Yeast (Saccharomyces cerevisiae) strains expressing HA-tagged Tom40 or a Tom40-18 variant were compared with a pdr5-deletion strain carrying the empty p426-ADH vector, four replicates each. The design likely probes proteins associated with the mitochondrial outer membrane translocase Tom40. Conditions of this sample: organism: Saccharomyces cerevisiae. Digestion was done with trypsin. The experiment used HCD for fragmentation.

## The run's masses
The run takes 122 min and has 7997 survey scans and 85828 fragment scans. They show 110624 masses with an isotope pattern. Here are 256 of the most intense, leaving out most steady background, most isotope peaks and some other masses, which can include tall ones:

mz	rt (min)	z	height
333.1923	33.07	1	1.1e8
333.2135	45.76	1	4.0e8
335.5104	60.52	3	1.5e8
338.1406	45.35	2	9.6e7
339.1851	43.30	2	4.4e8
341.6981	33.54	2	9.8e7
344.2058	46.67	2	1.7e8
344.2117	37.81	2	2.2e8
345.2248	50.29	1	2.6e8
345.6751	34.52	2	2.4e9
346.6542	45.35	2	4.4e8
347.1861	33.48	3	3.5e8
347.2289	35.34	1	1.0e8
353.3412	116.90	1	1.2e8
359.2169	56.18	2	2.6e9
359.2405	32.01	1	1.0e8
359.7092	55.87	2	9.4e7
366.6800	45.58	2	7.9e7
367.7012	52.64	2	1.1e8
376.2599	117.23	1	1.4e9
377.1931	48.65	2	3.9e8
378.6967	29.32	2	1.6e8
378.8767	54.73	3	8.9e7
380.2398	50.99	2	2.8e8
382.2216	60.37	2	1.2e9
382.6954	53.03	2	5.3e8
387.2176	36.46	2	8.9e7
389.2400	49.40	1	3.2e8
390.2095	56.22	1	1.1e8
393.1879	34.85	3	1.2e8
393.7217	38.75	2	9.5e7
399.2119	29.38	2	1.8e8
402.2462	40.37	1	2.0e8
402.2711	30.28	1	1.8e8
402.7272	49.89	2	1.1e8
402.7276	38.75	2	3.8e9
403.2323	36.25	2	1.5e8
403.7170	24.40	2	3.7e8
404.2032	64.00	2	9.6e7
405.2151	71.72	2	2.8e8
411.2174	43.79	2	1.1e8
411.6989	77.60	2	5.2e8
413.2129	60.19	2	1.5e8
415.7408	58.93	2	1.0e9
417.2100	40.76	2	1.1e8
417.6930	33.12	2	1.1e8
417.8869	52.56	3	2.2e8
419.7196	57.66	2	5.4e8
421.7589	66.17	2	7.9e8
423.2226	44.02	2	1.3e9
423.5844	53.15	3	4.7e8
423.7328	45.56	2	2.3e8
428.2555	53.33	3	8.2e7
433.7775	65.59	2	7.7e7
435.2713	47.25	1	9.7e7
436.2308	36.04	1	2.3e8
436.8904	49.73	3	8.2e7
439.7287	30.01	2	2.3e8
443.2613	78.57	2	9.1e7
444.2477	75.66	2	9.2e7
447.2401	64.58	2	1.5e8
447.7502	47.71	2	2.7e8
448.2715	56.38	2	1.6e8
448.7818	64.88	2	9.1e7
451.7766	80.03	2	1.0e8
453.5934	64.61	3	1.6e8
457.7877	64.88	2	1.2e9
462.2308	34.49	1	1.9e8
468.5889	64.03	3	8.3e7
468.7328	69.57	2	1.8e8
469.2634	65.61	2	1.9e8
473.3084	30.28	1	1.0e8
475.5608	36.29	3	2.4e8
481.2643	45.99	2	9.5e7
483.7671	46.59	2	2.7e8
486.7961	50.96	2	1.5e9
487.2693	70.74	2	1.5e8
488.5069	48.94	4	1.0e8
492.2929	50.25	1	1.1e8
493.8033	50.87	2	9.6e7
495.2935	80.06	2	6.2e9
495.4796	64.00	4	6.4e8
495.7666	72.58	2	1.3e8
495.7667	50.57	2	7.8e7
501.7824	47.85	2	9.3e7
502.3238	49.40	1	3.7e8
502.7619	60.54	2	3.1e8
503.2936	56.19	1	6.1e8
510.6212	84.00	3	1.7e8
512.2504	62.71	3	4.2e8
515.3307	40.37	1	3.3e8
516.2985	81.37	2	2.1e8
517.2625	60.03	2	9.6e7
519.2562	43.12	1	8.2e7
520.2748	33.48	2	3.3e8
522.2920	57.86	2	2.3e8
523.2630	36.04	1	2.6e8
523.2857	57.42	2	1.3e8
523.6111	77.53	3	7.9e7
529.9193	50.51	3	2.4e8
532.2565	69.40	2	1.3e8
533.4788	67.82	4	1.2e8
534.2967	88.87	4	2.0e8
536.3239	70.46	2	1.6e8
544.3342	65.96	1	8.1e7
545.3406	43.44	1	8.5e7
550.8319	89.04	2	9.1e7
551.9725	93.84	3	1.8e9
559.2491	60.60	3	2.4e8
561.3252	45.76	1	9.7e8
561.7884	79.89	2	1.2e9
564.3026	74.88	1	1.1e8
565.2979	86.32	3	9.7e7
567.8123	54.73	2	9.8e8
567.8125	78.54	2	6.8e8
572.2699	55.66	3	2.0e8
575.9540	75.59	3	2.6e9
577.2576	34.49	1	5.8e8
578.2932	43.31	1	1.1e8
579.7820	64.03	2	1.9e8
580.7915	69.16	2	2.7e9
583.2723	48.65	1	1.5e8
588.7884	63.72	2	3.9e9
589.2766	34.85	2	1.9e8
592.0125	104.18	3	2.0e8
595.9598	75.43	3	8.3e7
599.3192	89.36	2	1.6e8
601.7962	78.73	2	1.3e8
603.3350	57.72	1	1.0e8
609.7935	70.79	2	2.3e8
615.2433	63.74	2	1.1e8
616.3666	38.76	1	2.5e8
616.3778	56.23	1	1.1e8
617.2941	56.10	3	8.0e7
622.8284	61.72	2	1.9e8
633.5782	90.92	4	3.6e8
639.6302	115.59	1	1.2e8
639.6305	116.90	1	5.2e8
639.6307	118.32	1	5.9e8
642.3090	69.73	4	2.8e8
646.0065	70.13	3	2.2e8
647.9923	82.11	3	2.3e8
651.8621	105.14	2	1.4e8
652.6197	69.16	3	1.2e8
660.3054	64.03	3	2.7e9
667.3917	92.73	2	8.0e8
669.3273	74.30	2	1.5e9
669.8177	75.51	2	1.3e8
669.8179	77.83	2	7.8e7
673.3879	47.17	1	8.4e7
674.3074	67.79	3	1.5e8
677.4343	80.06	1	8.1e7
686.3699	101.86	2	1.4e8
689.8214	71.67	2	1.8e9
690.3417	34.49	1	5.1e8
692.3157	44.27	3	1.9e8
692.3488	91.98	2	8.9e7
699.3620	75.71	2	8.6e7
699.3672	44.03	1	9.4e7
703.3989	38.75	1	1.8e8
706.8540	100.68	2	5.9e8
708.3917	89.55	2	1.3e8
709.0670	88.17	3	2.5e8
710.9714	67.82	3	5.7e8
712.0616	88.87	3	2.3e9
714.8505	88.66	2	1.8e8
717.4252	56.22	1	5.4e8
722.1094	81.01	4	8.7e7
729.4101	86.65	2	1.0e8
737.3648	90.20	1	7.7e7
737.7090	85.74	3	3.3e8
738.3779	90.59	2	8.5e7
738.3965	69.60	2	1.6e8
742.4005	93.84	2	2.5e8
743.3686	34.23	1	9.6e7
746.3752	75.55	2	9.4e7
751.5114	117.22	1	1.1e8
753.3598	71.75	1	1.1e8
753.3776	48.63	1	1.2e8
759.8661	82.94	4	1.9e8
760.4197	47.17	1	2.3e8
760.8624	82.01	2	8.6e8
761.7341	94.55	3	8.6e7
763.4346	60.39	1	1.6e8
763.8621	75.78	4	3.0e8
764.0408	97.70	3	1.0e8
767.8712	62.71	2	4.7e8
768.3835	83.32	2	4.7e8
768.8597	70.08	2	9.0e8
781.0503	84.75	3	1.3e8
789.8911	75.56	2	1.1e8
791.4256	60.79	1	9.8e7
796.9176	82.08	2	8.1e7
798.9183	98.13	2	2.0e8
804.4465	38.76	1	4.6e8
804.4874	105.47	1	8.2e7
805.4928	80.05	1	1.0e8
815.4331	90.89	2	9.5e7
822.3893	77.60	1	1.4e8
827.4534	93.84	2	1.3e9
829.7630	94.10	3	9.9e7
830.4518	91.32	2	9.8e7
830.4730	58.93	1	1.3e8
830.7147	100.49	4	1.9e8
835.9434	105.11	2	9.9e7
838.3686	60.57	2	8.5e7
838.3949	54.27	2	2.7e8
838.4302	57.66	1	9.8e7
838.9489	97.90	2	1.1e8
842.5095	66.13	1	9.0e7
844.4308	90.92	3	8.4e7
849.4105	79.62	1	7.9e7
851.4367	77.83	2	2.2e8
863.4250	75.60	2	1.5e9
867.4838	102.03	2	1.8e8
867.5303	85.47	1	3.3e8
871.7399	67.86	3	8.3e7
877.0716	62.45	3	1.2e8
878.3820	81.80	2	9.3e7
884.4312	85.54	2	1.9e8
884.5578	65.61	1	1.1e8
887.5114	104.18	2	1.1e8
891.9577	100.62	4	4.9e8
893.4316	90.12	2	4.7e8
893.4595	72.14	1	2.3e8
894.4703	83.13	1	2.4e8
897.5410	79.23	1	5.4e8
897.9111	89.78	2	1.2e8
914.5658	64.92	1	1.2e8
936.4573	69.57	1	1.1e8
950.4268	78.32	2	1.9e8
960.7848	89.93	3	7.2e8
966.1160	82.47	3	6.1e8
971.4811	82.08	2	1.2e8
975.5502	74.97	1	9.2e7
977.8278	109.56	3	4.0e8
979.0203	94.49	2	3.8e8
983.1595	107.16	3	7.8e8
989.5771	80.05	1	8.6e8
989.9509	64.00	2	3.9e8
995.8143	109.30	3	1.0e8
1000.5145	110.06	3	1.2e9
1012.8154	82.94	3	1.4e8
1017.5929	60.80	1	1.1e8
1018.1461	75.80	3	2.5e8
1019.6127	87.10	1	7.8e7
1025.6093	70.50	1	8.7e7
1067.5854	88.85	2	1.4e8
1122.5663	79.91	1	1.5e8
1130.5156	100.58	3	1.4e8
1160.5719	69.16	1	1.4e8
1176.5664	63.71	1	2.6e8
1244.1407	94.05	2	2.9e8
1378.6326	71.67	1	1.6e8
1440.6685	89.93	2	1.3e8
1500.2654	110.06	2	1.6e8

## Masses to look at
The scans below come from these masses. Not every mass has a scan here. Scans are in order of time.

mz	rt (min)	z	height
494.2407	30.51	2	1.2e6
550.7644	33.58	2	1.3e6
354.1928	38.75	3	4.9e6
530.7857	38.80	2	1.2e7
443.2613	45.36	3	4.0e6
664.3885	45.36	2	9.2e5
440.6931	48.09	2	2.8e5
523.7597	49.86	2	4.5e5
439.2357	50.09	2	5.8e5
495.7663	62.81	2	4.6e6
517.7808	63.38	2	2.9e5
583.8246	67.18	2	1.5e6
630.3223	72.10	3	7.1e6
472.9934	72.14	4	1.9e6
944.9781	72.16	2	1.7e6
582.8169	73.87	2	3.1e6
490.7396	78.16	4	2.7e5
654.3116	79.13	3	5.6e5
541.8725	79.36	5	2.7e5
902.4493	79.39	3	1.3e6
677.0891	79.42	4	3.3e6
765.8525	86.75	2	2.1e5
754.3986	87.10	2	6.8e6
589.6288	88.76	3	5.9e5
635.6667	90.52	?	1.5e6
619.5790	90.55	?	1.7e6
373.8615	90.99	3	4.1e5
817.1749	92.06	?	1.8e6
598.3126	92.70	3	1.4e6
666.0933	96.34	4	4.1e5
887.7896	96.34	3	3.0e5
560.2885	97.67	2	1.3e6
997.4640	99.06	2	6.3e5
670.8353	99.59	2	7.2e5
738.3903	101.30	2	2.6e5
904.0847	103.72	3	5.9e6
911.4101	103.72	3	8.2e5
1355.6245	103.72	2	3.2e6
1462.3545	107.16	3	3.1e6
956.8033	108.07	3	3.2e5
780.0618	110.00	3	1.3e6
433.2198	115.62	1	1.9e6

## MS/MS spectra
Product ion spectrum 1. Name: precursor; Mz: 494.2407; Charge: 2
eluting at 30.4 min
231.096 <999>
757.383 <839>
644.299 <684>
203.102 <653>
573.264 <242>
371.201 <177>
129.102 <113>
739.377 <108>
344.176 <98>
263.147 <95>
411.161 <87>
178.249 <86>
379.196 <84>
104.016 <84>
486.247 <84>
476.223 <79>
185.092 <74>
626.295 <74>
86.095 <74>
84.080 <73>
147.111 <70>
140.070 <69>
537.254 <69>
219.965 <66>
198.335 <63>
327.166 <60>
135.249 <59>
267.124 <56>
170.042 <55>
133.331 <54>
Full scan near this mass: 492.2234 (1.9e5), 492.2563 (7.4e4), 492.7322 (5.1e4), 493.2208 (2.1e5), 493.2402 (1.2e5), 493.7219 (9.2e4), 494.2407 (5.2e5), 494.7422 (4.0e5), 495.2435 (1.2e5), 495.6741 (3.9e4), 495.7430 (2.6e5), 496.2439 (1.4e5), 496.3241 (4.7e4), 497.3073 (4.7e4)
Peptide: TEIASDHSK (prob. 99%)
Peak identities: immonium K-NH3 (84.080) | immonium L/I (86.095) | y1-H2O (129.102) | y1 (147.111) | a2 (203.102) | b2 (231.096) | b3 (344.176) | y3 (371.201) | y7++ (379.196) | internal-ASDH (411.161) | y5 (573.264) | y6-H2O (626.295) | y6 (644.299) | y7-H2O (739.377) | y7 (757.383)

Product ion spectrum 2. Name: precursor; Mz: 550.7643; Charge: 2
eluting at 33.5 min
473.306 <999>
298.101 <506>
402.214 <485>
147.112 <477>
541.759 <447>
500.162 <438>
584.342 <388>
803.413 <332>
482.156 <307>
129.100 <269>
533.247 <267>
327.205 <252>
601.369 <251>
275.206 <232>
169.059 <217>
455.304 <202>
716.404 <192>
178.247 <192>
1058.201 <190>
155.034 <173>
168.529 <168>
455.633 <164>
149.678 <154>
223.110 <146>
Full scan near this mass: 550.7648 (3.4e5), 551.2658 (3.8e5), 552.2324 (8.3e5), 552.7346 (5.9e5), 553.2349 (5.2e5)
Peptide: [Gln->pyro-Glu]-QGESDQPTKK (prob. 99%)
Peak identities: y1-H2O (129.100) | y1 (147.112) | b2 (169.059) | y2 (275.206) | b3 (298.101) | y7++ (402.214) | y4 (473.306) | b5-H2O (482.156) | b5 (500.162) | precursor-H2O++ (541.759) | y5-NH3 (584.342) | y5 (601.369) | y7 (803.413)

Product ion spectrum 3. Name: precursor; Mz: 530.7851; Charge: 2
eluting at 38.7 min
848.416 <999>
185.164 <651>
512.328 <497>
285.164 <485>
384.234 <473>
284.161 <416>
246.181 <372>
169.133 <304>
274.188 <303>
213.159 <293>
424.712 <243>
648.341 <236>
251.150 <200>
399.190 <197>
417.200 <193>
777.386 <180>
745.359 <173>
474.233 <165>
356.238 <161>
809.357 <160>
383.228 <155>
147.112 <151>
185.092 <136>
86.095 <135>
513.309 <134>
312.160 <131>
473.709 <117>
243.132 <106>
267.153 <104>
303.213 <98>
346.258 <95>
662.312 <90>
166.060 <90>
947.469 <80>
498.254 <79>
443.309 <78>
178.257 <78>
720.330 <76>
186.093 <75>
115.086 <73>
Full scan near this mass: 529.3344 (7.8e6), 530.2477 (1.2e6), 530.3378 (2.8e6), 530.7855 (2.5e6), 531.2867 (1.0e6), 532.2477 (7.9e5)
Peptide: LVAETEDRK (prob. 99%)
Peak identities: immonium L/I (86.095) | y1 (147.112) | a2 (185.164) | b2 (213.159) | y2 (303.213) | y7++ (424.712) | y5 (648.341) | y6 (777.386) | y7 (848.416) | y8 (947.469)

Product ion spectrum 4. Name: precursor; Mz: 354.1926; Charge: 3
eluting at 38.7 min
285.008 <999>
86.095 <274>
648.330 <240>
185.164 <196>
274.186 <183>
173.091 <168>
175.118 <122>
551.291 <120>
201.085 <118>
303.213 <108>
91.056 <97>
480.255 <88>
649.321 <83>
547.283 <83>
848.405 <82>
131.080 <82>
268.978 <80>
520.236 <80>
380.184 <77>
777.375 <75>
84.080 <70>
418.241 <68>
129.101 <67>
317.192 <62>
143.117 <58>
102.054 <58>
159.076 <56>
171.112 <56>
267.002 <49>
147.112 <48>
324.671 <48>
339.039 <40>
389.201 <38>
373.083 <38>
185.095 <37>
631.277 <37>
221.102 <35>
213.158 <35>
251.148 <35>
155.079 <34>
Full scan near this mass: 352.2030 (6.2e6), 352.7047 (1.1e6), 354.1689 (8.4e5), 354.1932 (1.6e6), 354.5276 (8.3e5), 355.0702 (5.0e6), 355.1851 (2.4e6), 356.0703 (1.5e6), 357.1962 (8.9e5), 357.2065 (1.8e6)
Same neutral mass as scan 3, in a different charge state and at about the same time. Shared peaks include scan 3's b2, y1, y2, y5, y6 and y7.
Peptide: LVAETEDRK (prob. 99%)
Peak identities: immonium K-NH3 (84.080) | immonium L/I (86.095) | immonium E (102.054) | y1-H2O (129.101) | y1 (147.112) | a2 (185.164) | b2 (213.158) | y2 (303.213) | y5++ (324.671) | y6-H2O++ (380.184) | y3 (418.241) | y4 (547.283) | y5 (648.330) | y6 (777.375) | y7 (848.405)

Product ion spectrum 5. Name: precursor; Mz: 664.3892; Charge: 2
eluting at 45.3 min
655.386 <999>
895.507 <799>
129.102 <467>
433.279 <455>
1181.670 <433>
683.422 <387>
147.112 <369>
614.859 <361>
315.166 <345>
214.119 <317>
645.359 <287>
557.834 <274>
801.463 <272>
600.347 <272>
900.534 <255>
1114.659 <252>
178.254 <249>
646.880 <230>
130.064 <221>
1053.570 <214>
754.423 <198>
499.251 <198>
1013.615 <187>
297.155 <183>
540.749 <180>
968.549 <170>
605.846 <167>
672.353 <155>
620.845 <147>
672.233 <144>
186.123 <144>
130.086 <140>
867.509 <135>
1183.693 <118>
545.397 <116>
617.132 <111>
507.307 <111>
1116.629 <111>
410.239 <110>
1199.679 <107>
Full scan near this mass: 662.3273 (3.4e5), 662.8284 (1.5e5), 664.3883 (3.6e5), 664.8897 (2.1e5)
Peptide: VNTLVRPN[Deamidated]GTKK (prob. 99%)
Peak identities: y1-H2O (129.102) | y1-NH3 (130.086) | y1 (147.112) | a2 (186.123) | b2 (214.119) | b3-H2O (297.155) | b3 (315.166) | b4-H2O (410.239) | y4 (433.279) | internal-PN[Deamidated]GTK (499.251) | y9++ (507.307) | y10++ (557.834) | y11-H2O++ (605.846) | y11++ (614.859) | y6 (645.359) | precursor-H2O++ (655.386) | b6 (683.422) | y7 (801.463) | a8 (867.509) | b8 (895.507) | y8 (900.534) | y9 (1013.615) | b10 (1053.570) | y10 (1114.659) | b11 (1181.670)

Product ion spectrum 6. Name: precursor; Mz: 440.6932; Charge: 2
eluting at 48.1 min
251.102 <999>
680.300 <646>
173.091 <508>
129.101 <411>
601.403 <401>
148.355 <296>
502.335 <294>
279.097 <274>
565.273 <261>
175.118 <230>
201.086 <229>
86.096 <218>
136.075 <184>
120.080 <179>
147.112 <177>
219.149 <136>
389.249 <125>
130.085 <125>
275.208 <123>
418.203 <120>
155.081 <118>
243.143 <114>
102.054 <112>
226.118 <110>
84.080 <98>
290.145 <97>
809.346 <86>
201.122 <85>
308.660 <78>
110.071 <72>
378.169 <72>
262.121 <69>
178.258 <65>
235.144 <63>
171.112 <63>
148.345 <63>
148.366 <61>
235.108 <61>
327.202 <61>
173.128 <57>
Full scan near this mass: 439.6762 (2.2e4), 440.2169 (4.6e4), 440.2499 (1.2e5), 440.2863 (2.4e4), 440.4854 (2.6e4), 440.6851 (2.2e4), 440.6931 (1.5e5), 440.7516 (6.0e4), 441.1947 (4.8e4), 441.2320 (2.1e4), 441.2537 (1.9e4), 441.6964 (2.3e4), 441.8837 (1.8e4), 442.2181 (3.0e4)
Peptide: AEDFQDR (prob. 99%)
Peak identities: immonium E (102.054) | immonium F (120.080) | a2 (173.091) | y1 (175.118) | b2 (201.086) | y2 (290.145) | y3 (418.203) | y4 (565.273) | y5 (680.300) | y6 (809.346)

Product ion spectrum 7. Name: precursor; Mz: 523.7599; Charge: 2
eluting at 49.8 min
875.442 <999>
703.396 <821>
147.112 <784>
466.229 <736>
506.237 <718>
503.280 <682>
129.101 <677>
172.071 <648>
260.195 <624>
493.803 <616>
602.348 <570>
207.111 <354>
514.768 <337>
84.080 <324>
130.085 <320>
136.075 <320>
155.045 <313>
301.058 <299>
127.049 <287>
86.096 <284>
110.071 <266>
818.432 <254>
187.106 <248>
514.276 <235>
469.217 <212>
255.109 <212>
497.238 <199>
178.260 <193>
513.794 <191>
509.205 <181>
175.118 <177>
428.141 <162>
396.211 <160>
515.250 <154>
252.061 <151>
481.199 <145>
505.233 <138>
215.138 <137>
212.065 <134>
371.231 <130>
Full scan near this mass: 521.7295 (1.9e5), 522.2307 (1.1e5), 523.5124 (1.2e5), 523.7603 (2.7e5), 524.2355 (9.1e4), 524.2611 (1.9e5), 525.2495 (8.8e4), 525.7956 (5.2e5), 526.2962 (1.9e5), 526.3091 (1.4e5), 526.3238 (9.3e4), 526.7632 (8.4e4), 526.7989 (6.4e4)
Peptide: GNGDTVNEIK (prob. 99%)
Peak identities: immonium K-NH3 (84.080) | immonium L/I (86.096) | y1-H2O (129.101) | y1-NH3 (130.085) | y1 (147.112) | b2-NH3 (155.045) | b2 (172.071) | b3-NH3 (212.065) | y2 (260.195) | y3-H2O (371.231) | b5-NH3 (428.141) | y4 (503.280) | y5 (602.348) | y6 (703.396) | y8 (875.442)

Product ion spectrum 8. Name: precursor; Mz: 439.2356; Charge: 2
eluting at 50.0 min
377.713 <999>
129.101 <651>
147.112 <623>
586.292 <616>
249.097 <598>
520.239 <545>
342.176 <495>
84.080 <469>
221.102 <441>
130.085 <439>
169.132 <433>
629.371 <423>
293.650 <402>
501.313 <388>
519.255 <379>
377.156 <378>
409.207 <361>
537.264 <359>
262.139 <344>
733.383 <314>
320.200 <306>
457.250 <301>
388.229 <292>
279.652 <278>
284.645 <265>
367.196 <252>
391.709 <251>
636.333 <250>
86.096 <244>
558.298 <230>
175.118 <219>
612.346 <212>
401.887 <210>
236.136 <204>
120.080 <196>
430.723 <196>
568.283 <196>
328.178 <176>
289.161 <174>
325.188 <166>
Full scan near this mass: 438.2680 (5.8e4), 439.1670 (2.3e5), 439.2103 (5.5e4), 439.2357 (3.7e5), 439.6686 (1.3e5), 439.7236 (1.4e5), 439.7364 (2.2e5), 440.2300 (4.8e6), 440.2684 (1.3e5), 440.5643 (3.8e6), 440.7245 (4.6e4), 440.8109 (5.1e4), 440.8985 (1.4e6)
Peptide: [Gln->pyro-Glu]-QHQLVNR (prob. 99%)
Peak identities: immonium L/I (86.096) | y1 (175.118) | a2 (221.102) | b2 (249.097) | y2 (289.161) | b3 (377.156) | y3 (388.229) | precursor-NH3++ (430.723) | y4 (501.313) | y5-NH3 (612.346) | y5 (629.371)
Likely co-fragmented peptide: DGRKEPVQFDK (3+), giving y1 (147.112) | y2 (262.139) | y3 (409.207) | b4 (457.250) | y4 (537.264) | b5 (586.292) | y5 (636.333) | y6 (733.383)

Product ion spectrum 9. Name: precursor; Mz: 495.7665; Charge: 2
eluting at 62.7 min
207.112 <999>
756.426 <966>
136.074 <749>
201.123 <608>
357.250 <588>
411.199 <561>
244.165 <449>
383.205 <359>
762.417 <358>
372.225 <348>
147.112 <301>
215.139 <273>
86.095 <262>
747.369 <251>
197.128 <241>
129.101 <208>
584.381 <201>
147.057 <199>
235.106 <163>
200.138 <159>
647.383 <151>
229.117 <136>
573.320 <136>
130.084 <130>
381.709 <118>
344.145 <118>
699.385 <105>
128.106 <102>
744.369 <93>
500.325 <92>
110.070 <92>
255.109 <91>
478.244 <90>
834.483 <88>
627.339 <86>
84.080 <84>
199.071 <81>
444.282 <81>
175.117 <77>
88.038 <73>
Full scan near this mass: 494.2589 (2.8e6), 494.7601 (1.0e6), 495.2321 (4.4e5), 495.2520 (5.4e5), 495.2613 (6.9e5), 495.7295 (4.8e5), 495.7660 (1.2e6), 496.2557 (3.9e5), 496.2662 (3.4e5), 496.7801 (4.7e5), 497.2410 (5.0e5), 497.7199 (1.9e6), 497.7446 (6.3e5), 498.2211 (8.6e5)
Peptide: DLDFKPAGK (prob. 98%)
Peak identities: immonium K-NH3 (84.080) | immonium L/I (86.095) | a1 (88.038) | y1-H2O (129.101) | y1-NH3 (130.084) | y1 (147.112) | a2 (201.123) | b2 (229.117) | b3 (344.145) | y4 (372.225) | y7++ (381.709) | y5 (500.325) | y6 (647.383) | y7 (762.417)

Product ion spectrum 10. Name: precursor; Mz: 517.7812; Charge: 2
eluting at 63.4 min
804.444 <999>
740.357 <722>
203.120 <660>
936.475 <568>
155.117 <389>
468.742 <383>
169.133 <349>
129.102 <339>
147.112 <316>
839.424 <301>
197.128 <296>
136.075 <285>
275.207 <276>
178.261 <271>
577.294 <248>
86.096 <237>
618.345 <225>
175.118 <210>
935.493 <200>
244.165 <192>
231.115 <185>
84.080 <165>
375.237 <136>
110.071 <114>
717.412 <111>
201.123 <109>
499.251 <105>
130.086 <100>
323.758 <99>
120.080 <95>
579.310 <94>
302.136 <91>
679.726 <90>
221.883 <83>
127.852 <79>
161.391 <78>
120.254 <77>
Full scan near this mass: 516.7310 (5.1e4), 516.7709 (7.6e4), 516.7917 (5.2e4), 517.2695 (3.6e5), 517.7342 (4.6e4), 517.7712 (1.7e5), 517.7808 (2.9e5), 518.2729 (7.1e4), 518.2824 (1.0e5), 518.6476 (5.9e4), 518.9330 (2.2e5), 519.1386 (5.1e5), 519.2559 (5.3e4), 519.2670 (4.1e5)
Peptide: VMSVDIDKK (prob. 99%)
Peak identities: immonium K-NH3 (84.080) | immonium L/I (86.096) | y1-H2O (129.102) | y1-NH3 (130.086) | y1 (147.112) | a2 (203.120) | b2 (231.115) | y2 (275.207) | internal-SVD (302.136) | y5 (618.345) | y6 (717.412) | y7 (804.444) | y8 (935.493)

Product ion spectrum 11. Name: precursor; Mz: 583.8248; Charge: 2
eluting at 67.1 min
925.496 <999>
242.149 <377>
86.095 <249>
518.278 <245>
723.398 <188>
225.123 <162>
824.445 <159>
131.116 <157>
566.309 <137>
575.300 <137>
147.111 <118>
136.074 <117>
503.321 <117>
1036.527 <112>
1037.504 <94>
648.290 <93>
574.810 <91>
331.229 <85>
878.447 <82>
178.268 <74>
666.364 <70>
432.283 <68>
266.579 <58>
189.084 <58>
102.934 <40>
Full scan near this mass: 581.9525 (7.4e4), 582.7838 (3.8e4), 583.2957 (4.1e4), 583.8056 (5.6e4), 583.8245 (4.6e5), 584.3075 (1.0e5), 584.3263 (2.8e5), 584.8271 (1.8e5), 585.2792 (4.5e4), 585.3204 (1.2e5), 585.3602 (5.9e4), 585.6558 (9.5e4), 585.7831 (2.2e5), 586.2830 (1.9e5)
Peptide: IQTTGYATALK (prob. 99%)
Peak identities: immonium L/I (86.095) | immonium Y (136.074) | y1 (147.111) | b2-NH3 (225.123) | b2 (242.149) | y3 (331.229) | y4 (432.283) | y5 (503.321) | y10-H2O++ (518.278) | precursor-H2O++ (574.810) | precursor-NH3++ (575.300) | y7 (723.398) | y8 (824.445) | y9 (925.496) | y10-NH3 (1036.527)

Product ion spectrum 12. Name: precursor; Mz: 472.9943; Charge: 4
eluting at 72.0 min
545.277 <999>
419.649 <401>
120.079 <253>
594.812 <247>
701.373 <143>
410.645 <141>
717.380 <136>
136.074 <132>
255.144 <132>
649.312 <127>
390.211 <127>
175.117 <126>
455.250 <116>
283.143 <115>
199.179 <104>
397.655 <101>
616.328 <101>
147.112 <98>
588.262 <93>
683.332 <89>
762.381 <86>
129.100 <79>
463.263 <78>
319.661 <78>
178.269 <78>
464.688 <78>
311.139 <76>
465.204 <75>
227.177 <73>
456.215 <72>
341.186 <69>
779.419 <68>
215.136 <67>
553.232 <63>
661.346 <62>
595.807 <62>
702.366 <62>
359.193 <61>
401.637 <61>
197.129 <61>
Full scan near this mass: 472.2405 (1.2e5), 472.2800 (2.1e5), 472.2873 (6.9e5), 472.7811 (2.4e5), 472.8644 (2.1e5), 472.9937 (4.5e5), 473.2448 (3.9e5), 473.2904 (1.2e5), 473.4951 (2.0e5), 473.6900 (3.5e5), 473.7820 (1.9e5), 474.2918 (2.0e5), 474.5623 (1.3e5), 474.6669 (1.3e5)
Peptide: EKDTNIVFYTSPYRR (prob. 90%)
Peak identities: immonium F (120.079) | immonium Y (136.074) | y1 (175.117) | internal-FY-CO (283.143) | internal-FY (311.139) | y6++ (390.211) | y8++ (545.277) | b5 (588.262) | y9++ (594.812) | y5-NH3 (661.346) | b6-H2O (683.332) | y6 (779.419)

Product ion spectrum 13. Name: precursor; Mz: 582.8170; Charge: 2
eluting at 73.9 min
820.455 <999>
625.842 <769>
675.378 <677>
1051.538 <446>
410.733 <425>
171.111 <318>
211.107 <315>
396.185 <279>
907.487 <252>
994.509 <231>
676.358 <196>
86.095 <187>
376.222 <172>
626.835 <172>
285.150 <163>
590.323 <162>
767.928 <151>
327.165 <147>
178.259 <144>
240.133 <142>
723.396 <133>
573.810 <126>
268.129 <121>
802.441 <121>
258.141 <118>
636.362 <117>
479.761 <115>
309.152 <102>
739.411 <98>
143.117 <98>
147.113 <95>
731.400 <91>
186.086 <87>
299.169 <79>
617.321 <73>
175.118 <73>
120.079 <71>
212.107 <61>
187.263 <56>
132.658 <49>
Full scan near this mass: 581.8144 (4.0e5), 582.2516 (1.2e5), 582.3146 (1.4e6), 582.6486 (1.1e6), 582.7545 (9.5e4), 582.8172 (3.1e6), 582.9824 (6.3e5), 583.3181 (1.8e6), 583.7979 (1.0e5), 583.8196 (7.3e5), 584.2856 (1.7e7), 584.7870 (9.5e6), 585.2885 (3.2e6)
Peptide: LGSSPSFLTQK (prob. 99%)
Peak identities: immonium L/I (86.095) | immonium F (120.079) | a2 (143.117) | y1 (147.113) | b2 (171.111) | b3-H2O (240.133) | b3 (258.141) | b4-H2O (327.165) | y3 (376.222) | y7++ (410.733) | precursor-H2O++ (573.810) | y5 (636.362) | y6 (723.396) | y7-H2O (802.441) | y7 (820.455) | y8 (907.487) | y9 (994.509) | y10 (1051.538)

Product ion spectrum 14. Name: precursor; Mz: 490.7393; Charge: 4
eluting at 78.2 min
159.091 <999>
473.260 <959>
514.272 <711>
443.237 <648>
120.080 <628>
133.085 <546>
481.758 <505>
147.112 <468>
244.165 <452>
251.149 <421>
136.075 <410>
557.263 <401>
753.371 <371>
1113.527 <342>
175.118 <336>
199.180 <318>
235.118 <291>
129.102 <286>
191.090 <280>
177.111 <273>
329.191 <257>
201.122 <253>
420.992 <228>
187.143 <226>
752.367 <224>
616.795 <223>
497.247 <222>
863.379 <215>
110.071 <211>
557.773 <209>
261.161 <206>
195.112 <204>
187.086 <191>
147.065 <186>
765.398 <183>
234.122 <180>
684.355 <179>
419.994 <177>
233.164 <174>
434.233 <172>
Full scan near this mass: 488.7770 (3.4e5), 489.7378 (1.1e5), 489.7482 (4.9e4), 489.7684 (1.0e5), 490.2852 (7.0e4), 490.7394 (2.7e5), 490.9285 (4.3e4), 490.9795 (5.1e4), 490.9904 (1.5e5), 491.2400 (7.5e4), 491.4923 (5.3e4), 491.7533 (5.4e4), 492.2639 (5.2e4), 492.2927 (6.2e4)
Peptide: LHPHWQAEGGFWANGPR (prob. 90%)
Peak identities: immonium H (110.071) | immonium F (120.080) | immonium W (159.091) | y1 (175.118) | b2 (251.149) | y3 (329.191) | y4 (443.237) | y5-NH3 (497.247) | y5 (514.272) | b10++ (557.263) | b10 (1113.527)

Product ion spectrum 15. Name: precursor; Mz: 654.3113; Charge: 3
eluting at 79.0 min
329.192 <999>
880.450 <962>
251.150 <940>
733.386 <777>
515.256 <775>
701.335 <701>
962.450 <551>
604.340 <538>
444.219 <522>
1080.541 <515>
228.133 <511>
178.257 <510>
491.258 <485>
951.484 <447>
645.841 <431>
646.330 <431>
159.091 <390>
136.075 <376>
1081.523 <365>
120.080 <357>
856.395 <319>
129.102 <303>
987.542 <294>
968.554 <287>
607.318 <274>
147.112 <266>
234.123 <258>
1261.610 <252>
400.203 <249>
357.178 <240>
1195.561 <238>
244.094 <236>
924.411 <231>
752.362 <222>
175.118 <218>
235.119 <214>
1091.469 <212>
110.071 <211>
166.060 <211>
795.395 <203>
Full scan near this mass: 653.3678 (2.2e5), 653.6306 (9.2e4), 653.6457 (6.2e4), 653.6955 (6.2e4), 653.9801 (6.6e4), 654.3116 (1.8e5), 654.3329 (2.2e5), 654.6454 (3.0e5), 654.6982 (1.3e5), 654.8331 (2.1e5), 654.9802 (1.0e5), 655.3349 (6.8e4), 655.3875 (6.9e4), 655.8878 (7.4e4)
Relative to scan 14, this peptide measures about 0.98 Da heavier. Recurring here: scan 14's b2, y1 and y3. Shifted by that mass: that scan's y4 to 444.219, y5 to 515.256.
Peptide: LHPHWQAEGGFWAN[Deamidated]GPR (prob. 99%)
Peak identities: immonium H (110.071) | immonium F (120.080) | immonium W (159.091) | y1 (175.118) | internal-EGG (244.094) | b2 (251.150) | y3 (329.192) | b6++ (400.203) | y4 (444.219) | y5 (515.256) | y6 (701.335) | y9 (962.450)

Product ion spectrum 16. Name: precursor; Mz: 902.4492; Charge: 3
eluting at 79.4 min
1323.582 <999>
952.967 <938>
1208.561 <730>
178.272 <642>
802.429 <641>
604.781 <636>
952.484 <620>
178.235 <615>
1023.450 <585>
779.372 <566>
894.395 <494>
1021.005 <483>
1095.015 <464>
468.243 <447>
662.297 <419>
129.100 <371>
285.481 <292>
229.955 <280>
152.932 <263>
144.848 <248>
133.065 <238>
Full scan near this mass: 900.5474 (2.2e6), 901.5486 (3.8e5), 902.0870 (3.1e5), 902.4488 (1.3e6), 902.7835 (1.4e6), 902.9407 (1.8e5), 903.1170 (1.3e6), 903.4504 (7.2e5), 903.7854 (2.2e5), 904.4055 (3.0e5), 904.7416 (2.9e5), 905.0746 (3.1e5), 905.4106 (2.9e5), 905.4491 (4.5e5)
Peptide: FKELFHPEQLIN[Deamidated]GKEDAANNYAR (prob. 90%)
Peak identities: internal-PEQL (468.243) | y11++ (604.781) | y12++ (662.297) | y7 (779.372) | b6 (802.429) | y8 (894.395) | y18++ (1021.005) | y9 (1023.450) | y11 (1208.561) | y12 (1323.582)

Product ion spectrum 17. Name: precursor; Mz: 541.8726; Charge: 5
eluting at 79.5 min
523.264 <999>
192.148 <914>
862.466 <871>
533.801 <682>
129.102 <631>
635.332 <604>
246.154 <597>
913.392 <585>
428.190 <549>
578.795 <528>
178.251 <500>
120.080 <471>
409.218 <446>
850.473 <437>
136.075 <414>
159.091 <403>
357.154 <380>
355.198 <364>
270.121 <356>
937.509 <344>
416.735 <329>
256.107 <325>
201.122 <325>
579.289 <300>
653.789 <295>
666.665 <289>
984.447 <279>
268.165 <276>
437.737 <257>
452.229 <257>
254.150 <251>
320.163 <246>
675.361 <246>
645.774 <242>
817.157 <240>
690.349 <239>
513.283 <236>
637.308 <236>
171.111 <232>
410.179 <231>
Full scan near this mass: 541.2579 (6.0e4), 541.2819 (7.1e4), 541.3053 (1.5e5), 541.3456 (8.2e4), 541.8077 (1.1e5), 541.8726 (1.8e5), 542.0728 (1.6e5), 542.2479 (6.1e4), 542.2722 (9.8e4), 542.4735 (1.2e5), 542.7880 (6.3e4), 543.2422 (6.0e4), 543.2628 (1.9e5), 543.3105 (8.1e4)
Peptide: FKELFHPEQLIN[Deamidated]GKEDAANNYAR (prob. 65%)
Peak identities: immonium F (120.080) | immonium Y (136.075) | y2 (246.154) | y3 (409.218) | y4 (523.264) | b9++ (578.795) | b10++ (635.332) | y5 (637.308) | y12-NH3++ (653.789) | b17+++ (666.665) | b18+++ (690.349)

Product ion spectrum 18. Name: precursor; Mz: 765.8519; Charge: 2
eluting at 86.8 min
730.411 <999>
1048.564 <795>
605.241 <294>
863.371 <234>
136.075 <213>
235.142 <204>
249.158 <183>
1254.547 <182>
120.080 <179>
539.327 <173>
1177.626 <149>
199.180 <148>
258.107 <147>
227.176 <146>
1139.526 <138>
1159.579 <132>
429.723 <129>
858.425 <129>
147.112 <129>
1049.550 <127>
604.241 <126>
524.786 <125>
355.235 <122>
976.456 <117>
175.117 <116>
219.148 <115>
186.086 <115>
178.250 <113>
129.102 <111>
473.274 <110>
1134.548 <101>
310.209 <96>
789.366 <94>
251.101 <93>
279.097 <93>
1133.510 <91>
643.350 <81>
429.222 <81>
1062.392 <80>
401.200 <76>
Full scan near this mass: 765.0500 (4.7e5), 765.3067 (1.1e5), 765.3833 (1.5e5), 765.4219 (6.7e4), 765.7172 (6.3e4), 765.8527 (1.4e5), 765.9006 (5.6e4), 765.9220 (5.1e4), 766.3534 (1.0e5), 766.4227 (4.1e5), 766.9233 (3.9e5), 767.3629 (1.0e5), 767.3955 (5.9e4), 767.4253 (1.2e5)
Peptide: LYDYLDDDETLR (prob. 90%)
Peak identities: immonium Y (136.075) | y1 (175.117) | a2 (249.158) | y7 (863.371) | y8 (976.456) | y9 (1139.526) | y10 (1254.547)

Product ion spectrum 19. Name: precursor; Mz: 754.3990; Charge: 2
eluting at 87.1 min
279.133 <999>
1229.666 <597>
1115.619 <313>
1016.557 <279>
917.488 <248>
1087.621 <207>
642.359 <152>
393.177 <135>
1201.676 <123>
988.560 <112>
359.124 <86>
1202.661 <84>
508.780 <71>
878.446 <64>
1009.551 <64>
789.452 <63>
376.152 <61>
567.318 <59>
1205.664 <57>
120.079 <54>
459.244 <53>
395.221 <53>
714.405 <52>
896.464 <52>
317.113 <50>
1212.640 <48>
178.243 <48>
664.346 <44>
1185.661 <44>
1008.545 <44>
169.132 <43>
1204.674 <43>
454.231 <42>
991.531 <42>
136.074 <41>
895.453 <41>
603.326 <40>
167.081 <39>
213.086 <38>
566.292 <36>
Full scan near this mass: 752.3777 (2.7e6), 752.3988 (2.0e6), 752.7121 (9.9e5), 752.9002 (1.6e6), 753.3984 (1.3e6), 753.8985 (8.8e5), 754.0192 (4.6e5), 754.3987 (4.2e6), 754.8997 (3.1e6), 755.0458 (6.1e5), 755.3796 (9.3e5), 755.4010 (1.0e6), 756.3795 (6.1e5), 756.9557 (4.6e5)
Peptide: RVLSGEFQVVNPY (prob. 99%)
Peak identities: immonium F (120.079) | immonium Y (136.074) | y2 (279.133) | y3-NH3 (376.152) | y3 (393.177) | b7++ (395.221) | b8++ (459.244) | b9++ (508.780) | b6 (642.359) | b8 (917.488) | a9 (988.560) | b9 (1016.557) | a10 (1087.621) | b10 (1115.619) | a11 (1201.676) | b11-NH3 (1212.640) | b11 (1229.666)

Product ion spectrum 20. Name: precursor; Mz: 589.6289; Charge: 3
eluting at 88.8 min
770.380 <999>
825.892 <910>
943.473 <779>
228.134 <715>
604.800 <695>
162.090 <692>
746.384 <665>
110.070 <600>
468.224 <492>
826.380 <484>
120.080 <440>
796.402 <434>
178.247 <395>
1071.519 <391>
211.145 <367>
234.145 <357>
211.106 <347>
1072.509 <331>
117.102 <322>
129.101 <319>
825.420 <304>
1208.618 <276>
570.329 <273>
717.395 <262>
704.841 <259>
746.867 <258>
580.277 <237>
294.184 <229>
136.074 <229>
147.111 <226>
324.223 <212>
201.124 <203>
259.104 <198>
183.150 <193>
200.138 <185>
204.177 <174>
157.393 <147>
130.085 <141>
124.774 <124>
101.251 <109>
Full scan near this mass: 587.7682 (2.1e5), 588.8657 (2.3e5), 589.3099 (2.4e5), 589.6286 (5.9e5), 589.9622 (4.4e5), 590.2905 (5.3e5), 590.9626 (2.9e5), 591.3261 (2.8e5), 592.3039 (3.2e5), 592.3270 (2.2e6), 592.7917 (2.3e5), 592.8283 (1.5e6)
Peptide: VQMSIHQFTNIC[+71.0371]FK (prob. 90%)
Peak identities: immonium H (110.070) | immonium F (120.080) | y1-H2O (129.101) | y1-NH3 (130.085) | y1 (147.111) | a2 (200.138) | internal-SI (201.124) | b2-NH3 (211.106) | b2 (228.134) | y2 (294.184) | y3 (468.224) | y9++ (604.800) | y12++ (770.380) | y6 (796.402) | y13-NH3++ (825.892) | y7 (943.473) | y8 (1071.519) | b9 (1072.509)

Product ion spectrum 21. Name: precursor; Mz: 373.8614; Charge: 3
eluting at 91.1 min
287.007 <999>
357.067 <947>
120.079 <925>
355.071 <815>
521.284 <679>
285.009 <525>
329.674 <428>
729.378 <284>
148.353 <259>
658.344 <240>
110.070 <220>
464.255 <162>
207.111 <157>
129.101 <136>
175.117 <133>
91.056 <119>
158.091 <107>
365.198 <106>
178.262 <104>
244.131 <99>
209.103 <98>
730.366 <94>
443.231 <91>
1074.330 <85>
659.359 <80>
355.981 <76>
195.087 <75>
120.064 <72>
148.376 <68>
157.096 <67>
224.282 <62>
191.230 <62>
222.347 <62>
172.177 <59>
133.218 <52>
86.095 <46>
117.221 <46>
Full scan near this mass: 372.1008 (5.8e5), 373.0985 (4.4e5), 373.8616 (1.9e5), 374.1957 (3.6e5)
Peptide: FSGVAHGFAAR (prob. 99%)
Peak identities: immonium H (110.070) | immonium F (120.079) | internal-GV-CO (129.101) | internal-GV (157.096) | y1-NH3 (158.091) | y1 (175.117) | internal-HG (195.087) | a2 (207.111) | internal-AH (209.103) | internal-SGV (244.131) | y6++ (329.674) | y7++ (365.198) | y9++ (443.231) | y4 (464.255) | y5 (521.284) | y6 (658.344) | y7 (729.378)

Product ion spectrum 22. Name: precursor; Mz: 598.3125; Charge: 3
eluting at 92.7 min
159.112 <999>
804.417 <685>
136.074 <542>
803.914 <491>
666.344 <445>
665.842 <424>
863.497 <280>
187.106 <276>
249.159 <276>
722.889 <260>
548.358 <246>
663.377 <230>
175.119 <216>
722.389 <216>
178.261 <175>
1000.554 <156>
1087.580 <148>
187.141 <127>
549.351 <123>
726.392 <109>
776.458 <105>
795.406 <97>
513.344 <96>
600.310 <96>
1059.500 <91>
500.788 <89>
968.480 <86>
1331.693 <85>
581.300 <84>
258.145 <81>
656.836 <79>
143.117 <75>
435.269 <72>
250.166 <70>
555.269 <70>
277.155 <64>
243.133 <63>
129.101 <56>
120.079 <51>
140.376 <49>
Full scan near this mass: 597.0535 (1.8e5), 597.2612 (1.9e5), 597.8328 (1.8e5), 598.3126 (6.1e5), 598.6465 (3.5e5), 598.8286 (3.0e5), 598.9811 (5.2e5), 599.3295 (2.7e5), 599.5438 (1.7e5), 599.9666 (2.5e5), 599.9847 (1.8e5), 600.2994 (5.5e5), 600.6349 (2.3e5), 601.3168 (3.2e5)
Peptide: SVYIDQSHSLN[Deamidated]LFLR (prob. 99%)
Peak identities: immonium F (120.079) | immonium Y (136.074) | a2 (159.112) | y1 (175.119) | b2 (187.106) | internal-YI-CO (249.159) | internal-YI (277.155) | y3 (435.269) | y8++ (500.788) | y4 (548.358) | y11-H2O++ (656.836) | y5 (663.377) | y11++ (665.842) | y11++ M+1 (666.344) | y12++ (722.389) | y12++ M+1 (722.889) | y6 (776.458) | y13-NH3++ (795.406) | y13++ (803.914) | y13++ M+1 (804.417) | y7 (863.497) | y8 (1000.554) | y9 (1087.580)

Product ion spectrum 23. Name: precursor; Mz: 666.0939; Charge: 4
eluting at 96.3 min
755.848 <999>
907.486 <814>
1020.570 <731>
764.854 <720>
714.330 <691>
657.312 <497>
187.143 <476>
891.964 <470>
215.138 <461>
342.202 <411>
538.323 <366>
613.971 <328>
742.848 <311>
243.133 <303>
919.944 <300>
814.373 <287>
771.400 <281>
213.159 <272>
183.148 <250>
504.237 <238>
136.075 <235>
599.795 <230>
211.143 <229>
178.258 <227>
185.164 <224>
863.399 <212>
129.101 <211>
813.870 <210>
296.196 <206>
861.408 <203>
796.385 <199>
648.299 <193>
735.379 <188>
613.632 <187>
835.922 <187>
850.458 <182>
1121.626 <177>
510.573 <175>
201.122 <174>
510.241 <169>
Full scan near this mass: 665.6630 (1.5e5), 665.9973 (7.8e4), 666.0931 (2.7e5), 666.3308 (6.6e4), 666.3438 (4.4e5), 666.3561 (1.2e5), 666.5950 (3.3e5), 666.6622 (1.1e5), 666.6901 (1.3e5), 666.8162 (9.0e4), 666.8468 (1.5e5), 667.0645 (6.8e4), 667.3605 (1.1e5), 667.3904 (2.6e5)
Peptide: PLIEHHDINEDNTLLGNYEALIK (prob. 90%)
Peak identities: y1-H2O (129.101) | immonium Y (136.075) | a2 (183.148) | y3++ (187.143) | b2 (211.143) | internal-TL (215.138) | b6+++ (243.133) | b13+++ (510.241) | b13+++ M+1 (510.573) | b10++ (599.795) | b11-H2O++ (648.299) | b11++ (657.312) | b12++ (714.330) | b13-H2O++ (755.848) | b13++ (764.854) | y7 (850.458) | y8 (907.486) | y9 (1020.570)

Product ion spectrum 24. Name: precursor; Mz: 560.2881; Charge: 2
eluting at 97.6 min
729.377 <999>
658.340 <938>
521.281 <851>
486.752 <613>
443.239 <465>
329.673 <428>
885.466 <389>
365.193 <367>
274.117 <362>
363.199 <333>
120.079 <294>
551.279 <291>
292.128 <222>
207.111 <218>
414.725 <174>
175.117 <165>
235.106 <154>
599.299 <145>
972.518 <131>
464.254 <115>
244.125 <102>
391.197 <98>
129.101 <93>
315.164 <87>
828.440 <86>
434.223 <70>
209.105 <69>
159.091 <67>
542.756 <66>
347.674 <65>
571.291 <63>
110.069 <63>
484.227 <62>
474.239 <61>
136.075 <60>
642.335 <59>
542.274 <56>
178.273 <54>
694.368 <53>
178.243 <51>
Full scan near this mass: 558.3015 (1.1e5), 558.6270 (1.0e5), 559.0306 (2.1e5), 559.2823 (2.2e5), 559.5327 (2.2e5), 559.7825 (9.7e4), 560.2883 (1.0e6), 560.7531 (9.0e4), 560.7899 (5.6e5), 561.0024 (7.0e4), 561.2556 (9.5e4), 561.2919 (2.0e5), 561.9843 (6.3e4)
Same neutral mass as scan 21, at another charge, but 7 min later. Shared peaks include that scan's y1, y4, y5, y6, y6++, y7, y7++ and y9++.
Peptide: FSGVAHGFAAR (prob. 99%)
Peak identities: immonium H (110.069) | immonium F (120.079) | y1 (175.117) | a2 (207.111) | b2 (235.106) | b3-H2O (274.117) | b3 (292.128) | internal-SGVA (315.164) | y6++ (329.673) | a4 (363.199) | y7++ (365.193) | b4 (391.197) | y8++ (414.725) | y9++ (443.239) | y4 (464.254) | y10++ (486.752) | y5 (521.281) | precursor-H2O++ (551.279) | b6 (599.299) | y6 (658.340) | y7 (729.377) | y8 (828.440) | y9 (885.466) | y10 (972.518)

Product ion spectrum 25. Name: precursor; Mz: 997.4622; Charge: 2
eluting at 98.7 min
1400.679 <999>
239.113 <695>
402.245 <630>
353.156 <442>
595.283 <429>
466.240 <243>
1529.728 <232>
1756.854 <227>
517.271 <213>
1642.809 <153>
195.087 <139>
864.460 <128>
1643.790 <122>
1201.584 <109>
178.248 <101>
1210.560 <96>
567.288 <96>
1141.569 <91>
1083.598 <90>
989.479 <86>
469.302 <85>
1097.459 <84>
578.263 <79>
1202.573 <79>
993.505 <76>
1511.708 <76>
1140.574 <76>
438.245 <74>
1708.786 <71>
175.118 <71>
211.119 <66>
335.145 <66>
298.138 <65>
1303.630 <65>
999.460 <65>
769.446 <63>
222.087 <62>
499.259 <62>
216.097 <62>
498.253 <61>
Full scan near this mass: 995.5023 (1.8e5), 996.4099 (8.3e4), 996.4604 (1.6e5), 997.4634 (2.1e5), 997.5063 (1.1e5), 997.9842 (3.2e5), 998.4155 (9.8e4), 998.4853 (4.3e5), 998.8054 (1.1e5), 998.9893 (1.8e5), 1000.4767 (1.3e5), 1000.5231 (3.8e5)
Peptide: QSAPAETVIC[+71.0371]DYFYTSK (prob. 90%)
Peak identities: b2 (216.097) | y4 (498.253) | y8 (1097.459) | y9 (1210.560)

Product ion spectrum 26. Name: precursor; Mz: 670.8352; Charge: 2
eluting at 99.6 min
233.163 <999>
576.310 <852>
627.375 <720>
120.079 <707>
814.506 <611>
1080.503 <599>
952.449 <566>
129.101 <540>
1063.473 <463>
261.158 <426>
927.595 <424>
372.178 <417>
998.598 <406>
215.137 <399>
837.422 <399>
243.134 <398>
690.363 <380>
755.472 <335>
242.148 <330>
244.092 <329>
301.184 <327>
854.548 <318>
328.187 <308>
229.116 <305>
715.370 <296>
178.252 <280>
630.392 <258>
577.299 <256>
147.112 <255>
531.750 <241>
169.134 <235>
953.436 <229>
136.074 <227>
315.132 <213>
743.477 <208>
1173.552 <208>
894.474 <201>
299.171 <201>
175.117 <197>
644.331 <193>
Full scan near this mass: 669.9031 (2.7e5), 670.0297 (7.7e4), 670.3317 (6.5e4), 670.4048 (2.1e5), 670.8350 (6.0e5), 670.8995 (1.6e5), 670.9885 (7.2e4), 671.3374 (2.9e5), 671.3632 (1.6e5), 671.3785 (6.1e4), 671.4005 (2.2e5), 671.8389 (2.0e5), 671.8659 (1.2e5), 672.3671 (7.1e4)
Peptide: LFQDFNPFANK (prob. 99%)
Peak identities: immonium F (120.079) | y1-H2O (129.101) | y1 (147.112) | a2 (233.163) | b2 (261.158) | y9-H2O++ (531.750) | y5 (576.310) | y7 (837.422) | y8 (952.449) | b9-NH3 (1063.473) | b9 (1080.503)

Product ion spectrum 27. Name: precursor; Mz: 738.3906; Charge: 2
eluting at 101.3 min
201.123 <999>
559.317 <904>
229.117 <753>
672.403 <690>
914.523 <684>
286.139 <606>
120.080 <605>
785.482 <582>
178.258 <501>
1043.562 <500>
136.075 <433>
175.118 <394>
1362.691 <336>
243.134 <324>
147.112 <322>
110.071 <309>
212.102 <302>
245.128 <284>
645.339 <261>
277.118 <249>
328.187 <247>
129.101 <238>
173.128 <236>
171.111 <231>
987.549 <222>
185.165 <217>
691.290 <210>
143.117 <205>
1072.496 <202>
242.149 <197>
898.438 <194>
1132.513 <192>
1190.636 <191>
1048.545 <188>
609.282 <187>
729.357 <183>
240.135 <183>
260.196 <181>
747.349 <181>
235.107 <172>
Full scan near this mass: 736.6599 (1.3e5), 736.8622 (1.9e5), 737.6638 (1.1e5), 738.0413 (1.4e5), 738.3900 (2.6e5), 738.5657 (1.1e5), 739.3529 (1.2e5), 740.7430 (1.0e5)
Peptide: LGDFEELIGNQLK (prob. 99%)
Peak identities: immonium F (120.080) | y1-H2O (129.101) | a2 (143.117) | y1 (147.112) | b2 (171.111) | internal-QL (242.149) | internal-EL (243.134) | y2 (260.196) | internal-FE (277.118) | b3 (286.139) | y6-NH3++ (328.187) | y5 (559.317) | y6 (672.403) | b6 (691.290) | y7 (785.482) | y8 (914.523) | y9 (1043.562) | y10 (1190.636) | y12 (1362.691)

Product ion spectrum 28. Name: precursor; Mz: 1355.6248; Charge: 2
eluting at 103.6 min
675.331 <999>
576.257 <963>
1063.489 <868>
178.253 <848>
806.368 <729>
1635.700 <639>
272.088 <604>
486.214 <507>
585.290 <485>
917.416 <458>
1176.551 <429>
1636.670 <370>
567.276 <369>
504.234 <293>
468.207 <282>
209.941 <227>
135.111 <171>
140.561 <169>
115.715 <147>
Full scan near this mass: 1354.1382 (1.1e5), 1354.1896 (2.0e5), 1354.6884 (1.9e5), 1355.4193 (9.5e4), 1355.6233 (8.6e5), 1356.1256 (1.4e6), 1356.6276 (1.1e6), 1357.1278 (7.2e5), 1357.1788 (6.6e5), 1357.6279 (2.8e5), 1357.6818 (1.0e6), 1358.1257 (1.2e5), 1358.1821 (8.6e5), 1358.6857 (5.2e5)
Peptide: DSSITVAGSSGLSENEIEQMVNDAEK (prob. 90%)
Peak identities: b3-H2O (272.088) | b5-H2O (486.214) | b5 (504.234) | y5 (576.257) | b6-H2O (585.290) | y6 (675.331) | y7 (806.368) | y8-NH3 (917.416) | y9 (1063.489) | y10 (1176.551) | y14 (1635.700)

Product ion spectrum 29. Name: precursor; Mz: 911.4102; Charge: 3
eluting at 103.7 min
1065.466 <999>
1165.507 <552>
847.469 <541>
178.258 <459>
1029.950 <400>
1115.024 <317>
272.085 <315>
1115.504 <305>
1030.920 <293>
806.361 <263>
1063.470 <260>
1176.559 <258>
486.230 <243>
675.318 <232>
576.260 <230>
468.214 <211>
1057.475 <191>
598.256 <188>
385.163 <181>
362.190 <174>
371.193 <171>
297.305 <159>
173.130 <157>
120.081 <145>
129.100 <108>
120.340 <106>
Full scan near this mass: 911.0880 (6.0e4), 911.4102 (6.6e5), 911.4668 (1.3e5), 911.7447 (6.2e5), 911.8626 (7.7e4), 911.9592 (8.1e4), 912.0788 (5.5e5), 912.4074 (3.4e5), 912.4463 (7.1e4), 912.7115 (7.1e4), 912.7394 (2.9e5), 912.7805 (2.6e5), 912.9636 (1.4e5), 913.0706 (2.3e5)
Peptide: DSSITVAGSSGLSENEIEQMVNDAEK, carrying a sodium ion in place of a proton (+21.982 Da) at an undetermined site (prob. 40%)
Peak identities: y1-H2O (129.100) | b3-H2O (272.085) | internal-IEQ (371.193) | y5 (576.260) | y6 (675.318) | y7 (806.361) | y19++ (1029.950) | y9 (1063.470) | y20++ (1065.466) | y22++ (1165.507) | y10 (1176.559)

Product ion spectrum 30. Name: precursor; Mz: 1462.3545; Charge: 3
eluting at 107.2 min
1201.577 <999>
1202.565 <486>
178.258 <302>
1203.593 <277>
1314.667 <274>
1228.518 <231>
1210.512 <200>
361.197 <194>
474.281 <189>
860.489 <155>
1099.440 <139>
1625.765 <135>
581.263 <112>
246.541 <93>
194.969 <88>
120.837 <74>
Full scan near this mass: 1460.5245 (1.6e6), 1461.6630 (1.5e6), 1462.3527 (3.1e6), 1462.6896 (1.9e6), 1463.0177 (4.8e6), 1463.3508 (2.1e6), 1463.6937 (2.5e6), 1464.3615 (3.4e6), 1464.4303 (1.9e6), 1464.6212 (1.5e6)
Peptide: not identified

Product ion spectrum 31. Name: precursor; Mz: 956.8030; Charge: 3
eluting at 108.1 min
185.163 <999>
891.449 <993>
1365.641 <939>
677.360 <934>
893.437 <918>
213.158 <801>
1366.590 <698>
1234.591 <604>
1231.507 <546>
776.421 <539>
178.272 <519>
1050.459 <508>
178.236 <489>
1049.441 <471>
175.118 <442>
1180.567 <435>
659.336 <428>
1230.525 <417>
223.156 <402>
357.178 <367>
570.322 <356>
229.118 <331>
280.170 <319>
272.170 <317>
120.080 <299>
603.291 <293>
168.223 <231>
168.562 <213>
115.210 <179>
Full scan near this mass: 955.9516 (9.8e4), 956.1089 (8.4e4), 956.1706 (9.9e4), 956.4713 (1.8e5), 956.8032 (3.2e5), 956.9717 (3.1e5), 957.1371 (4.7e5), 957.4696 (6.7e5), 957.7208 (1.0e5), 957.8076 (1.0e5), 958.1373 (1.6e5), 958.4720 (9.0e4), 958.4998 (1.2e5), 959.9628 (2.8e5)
Peptide: VLSANTTAPFSVESVMDDIDVSSQLSR (prob. 90%)
Peak identities: immonium F (120.080) | y1 (175.118) | a2 (185.163) | b2 (213.158) | internal-VE (229.118) | y6-H2O (659.336) | y6 (677.360) | y7 (776.421) | y8 (891.449) | y11 (1234.591) | y12 (1365.641)

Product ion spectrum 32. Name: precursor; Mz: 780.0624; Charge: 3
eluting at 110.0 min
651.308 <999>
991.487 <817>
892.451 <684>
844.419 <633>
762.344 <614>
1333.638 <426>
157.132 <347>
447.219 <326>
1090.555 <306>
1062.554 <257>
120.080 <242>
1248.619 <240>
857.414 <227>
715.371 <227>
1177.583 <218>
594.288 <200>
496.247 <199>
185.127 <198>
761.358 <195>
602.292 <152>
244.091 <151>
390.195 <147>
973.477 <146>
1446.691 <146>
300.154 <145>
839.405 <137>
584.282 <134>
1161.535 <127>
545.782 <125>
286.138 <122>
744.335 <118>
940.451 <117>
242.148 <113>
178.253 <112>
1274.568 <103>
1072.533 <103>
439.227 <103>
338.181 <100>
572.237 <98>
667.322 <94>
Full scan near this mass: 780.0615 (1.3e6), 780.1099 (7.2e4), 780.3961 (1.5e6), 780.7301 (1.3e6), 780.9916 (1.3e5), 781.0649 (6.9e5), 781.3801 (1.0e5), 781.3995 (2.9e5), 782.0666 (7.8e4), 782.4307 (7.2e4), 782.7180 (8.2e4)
Peptide: SIHTYIEFVADGLLQGFGNEK (prob. 99%)
Peak identities: immonium F (120.080) | internal-LQ (242.148) | internal-NE (244.091) | internal-VAD (286.138) | b3 (338.181) | y3 (390.195) | b4 (439.227) | y4 (447.219) | b8++ (496.247) | b9++ (545.782) | b5-H2O (584.282) | y5 (594.288) | b5 (602.292) | y6 (651.308) | b12++ (667.322) | b6 (715.371) | y7-H2O (761.358) | y7-NH3 (762.344) | b7 (844.419) | y8 (892.451) | b8-H2O (973.477) | b8 (991.487) | y10 (1062.554) | b9 (1090.555) | y11 (1177.583) | y12 (1248.619) | b12 (1333.638)

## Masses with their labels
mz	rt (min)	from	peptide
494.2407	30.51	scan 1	TEIASDHSK
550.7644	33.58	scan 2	[Gln->pyro-Glu]-QGESDQPTKK
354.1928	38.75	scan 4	LVAETEDRK
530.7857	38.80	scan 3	LVAETEDRK
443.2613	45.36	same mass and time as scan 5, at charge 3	VNTLVRPN[Deamidated]GTKK
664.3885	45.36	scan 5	VNTLVRPN[Deamidated]GTKK
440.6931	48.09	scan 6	AEDFQDR
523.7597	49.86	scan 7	GNGDTVNEIK
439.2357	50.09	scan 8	[Gln->pyro-Glu]-QHQLVNR
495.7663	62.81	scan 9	DLDFKPAGK
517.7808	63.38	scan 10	VMSVDIDKK
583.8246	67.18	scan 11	IQTTGYATALK
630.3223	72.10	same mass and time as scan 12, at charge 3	EKDTNIVFYTSPYRR
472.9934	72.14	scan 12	EKDTNIVFYTSPYRR
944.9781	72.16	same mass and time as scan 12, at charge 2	EKDTNIVFYTSPYRR
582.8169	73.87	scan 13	LGSSPSFLTQK
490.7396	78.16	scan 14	LHPHWQAEGGFWANGPR
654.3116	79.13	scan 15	LHPHWQAEGGFWAN[Deamidated]GPR
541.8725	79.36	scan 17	FKELFHPEQLIN[Deamidated]GKEDAANNYAR (uncertain)
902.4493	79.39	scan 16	FKELFHPEQLIN[Deamidated]GKEDAANNYAR
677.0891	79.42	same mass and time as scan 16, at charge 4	FKELFHPEQLIN[Deamidated]GKEDAANNYAR
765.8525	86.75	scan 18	LYDYLDDDETLR
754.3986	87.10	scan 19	RVLSGEFQVVNPY
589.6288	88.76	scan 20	VQMSIHQFTNIC[+71.0371]FK
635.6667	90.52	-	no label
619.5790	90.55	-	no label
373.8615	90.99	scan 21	FSGVAHGFAAR
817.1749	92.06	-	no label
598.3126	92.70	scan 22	SVYIDQSHSLN[Deamidated]LFLR
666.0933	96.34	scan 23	PLIEHHDINEDNTLLGNYEALIK
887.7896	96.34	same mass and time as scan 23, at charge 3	PLIEHHDINEDNTLLGNYEALIK
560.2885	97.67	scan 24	FSGVAHGFAAR
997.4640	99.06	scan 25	QSAPAETVIC[+71.0371]DYFYTSK
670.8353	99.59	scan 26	LFQDFNPFANK
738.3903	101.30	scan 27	LGDFEELIGNQLK
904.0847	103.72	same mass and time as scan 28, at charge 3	DSSITVAGSSGLSENEIEQMVNDAEK
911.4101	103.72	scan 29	DSSITVAGSSGLSENEIEQMVNDAEK with a sodium ion in place of a proton (+21.982 Da); the site is not settled (only a guess)
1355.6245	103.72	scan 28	DSSITVAGSSGLSENEIEQMVNDAEK
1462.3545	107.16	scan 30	no label
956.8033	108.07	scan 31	VLSANTTAPFSVESVMDDIDVSSQLSR
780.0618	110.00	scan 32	SIHTYIEFVADGLLQGFGNEK
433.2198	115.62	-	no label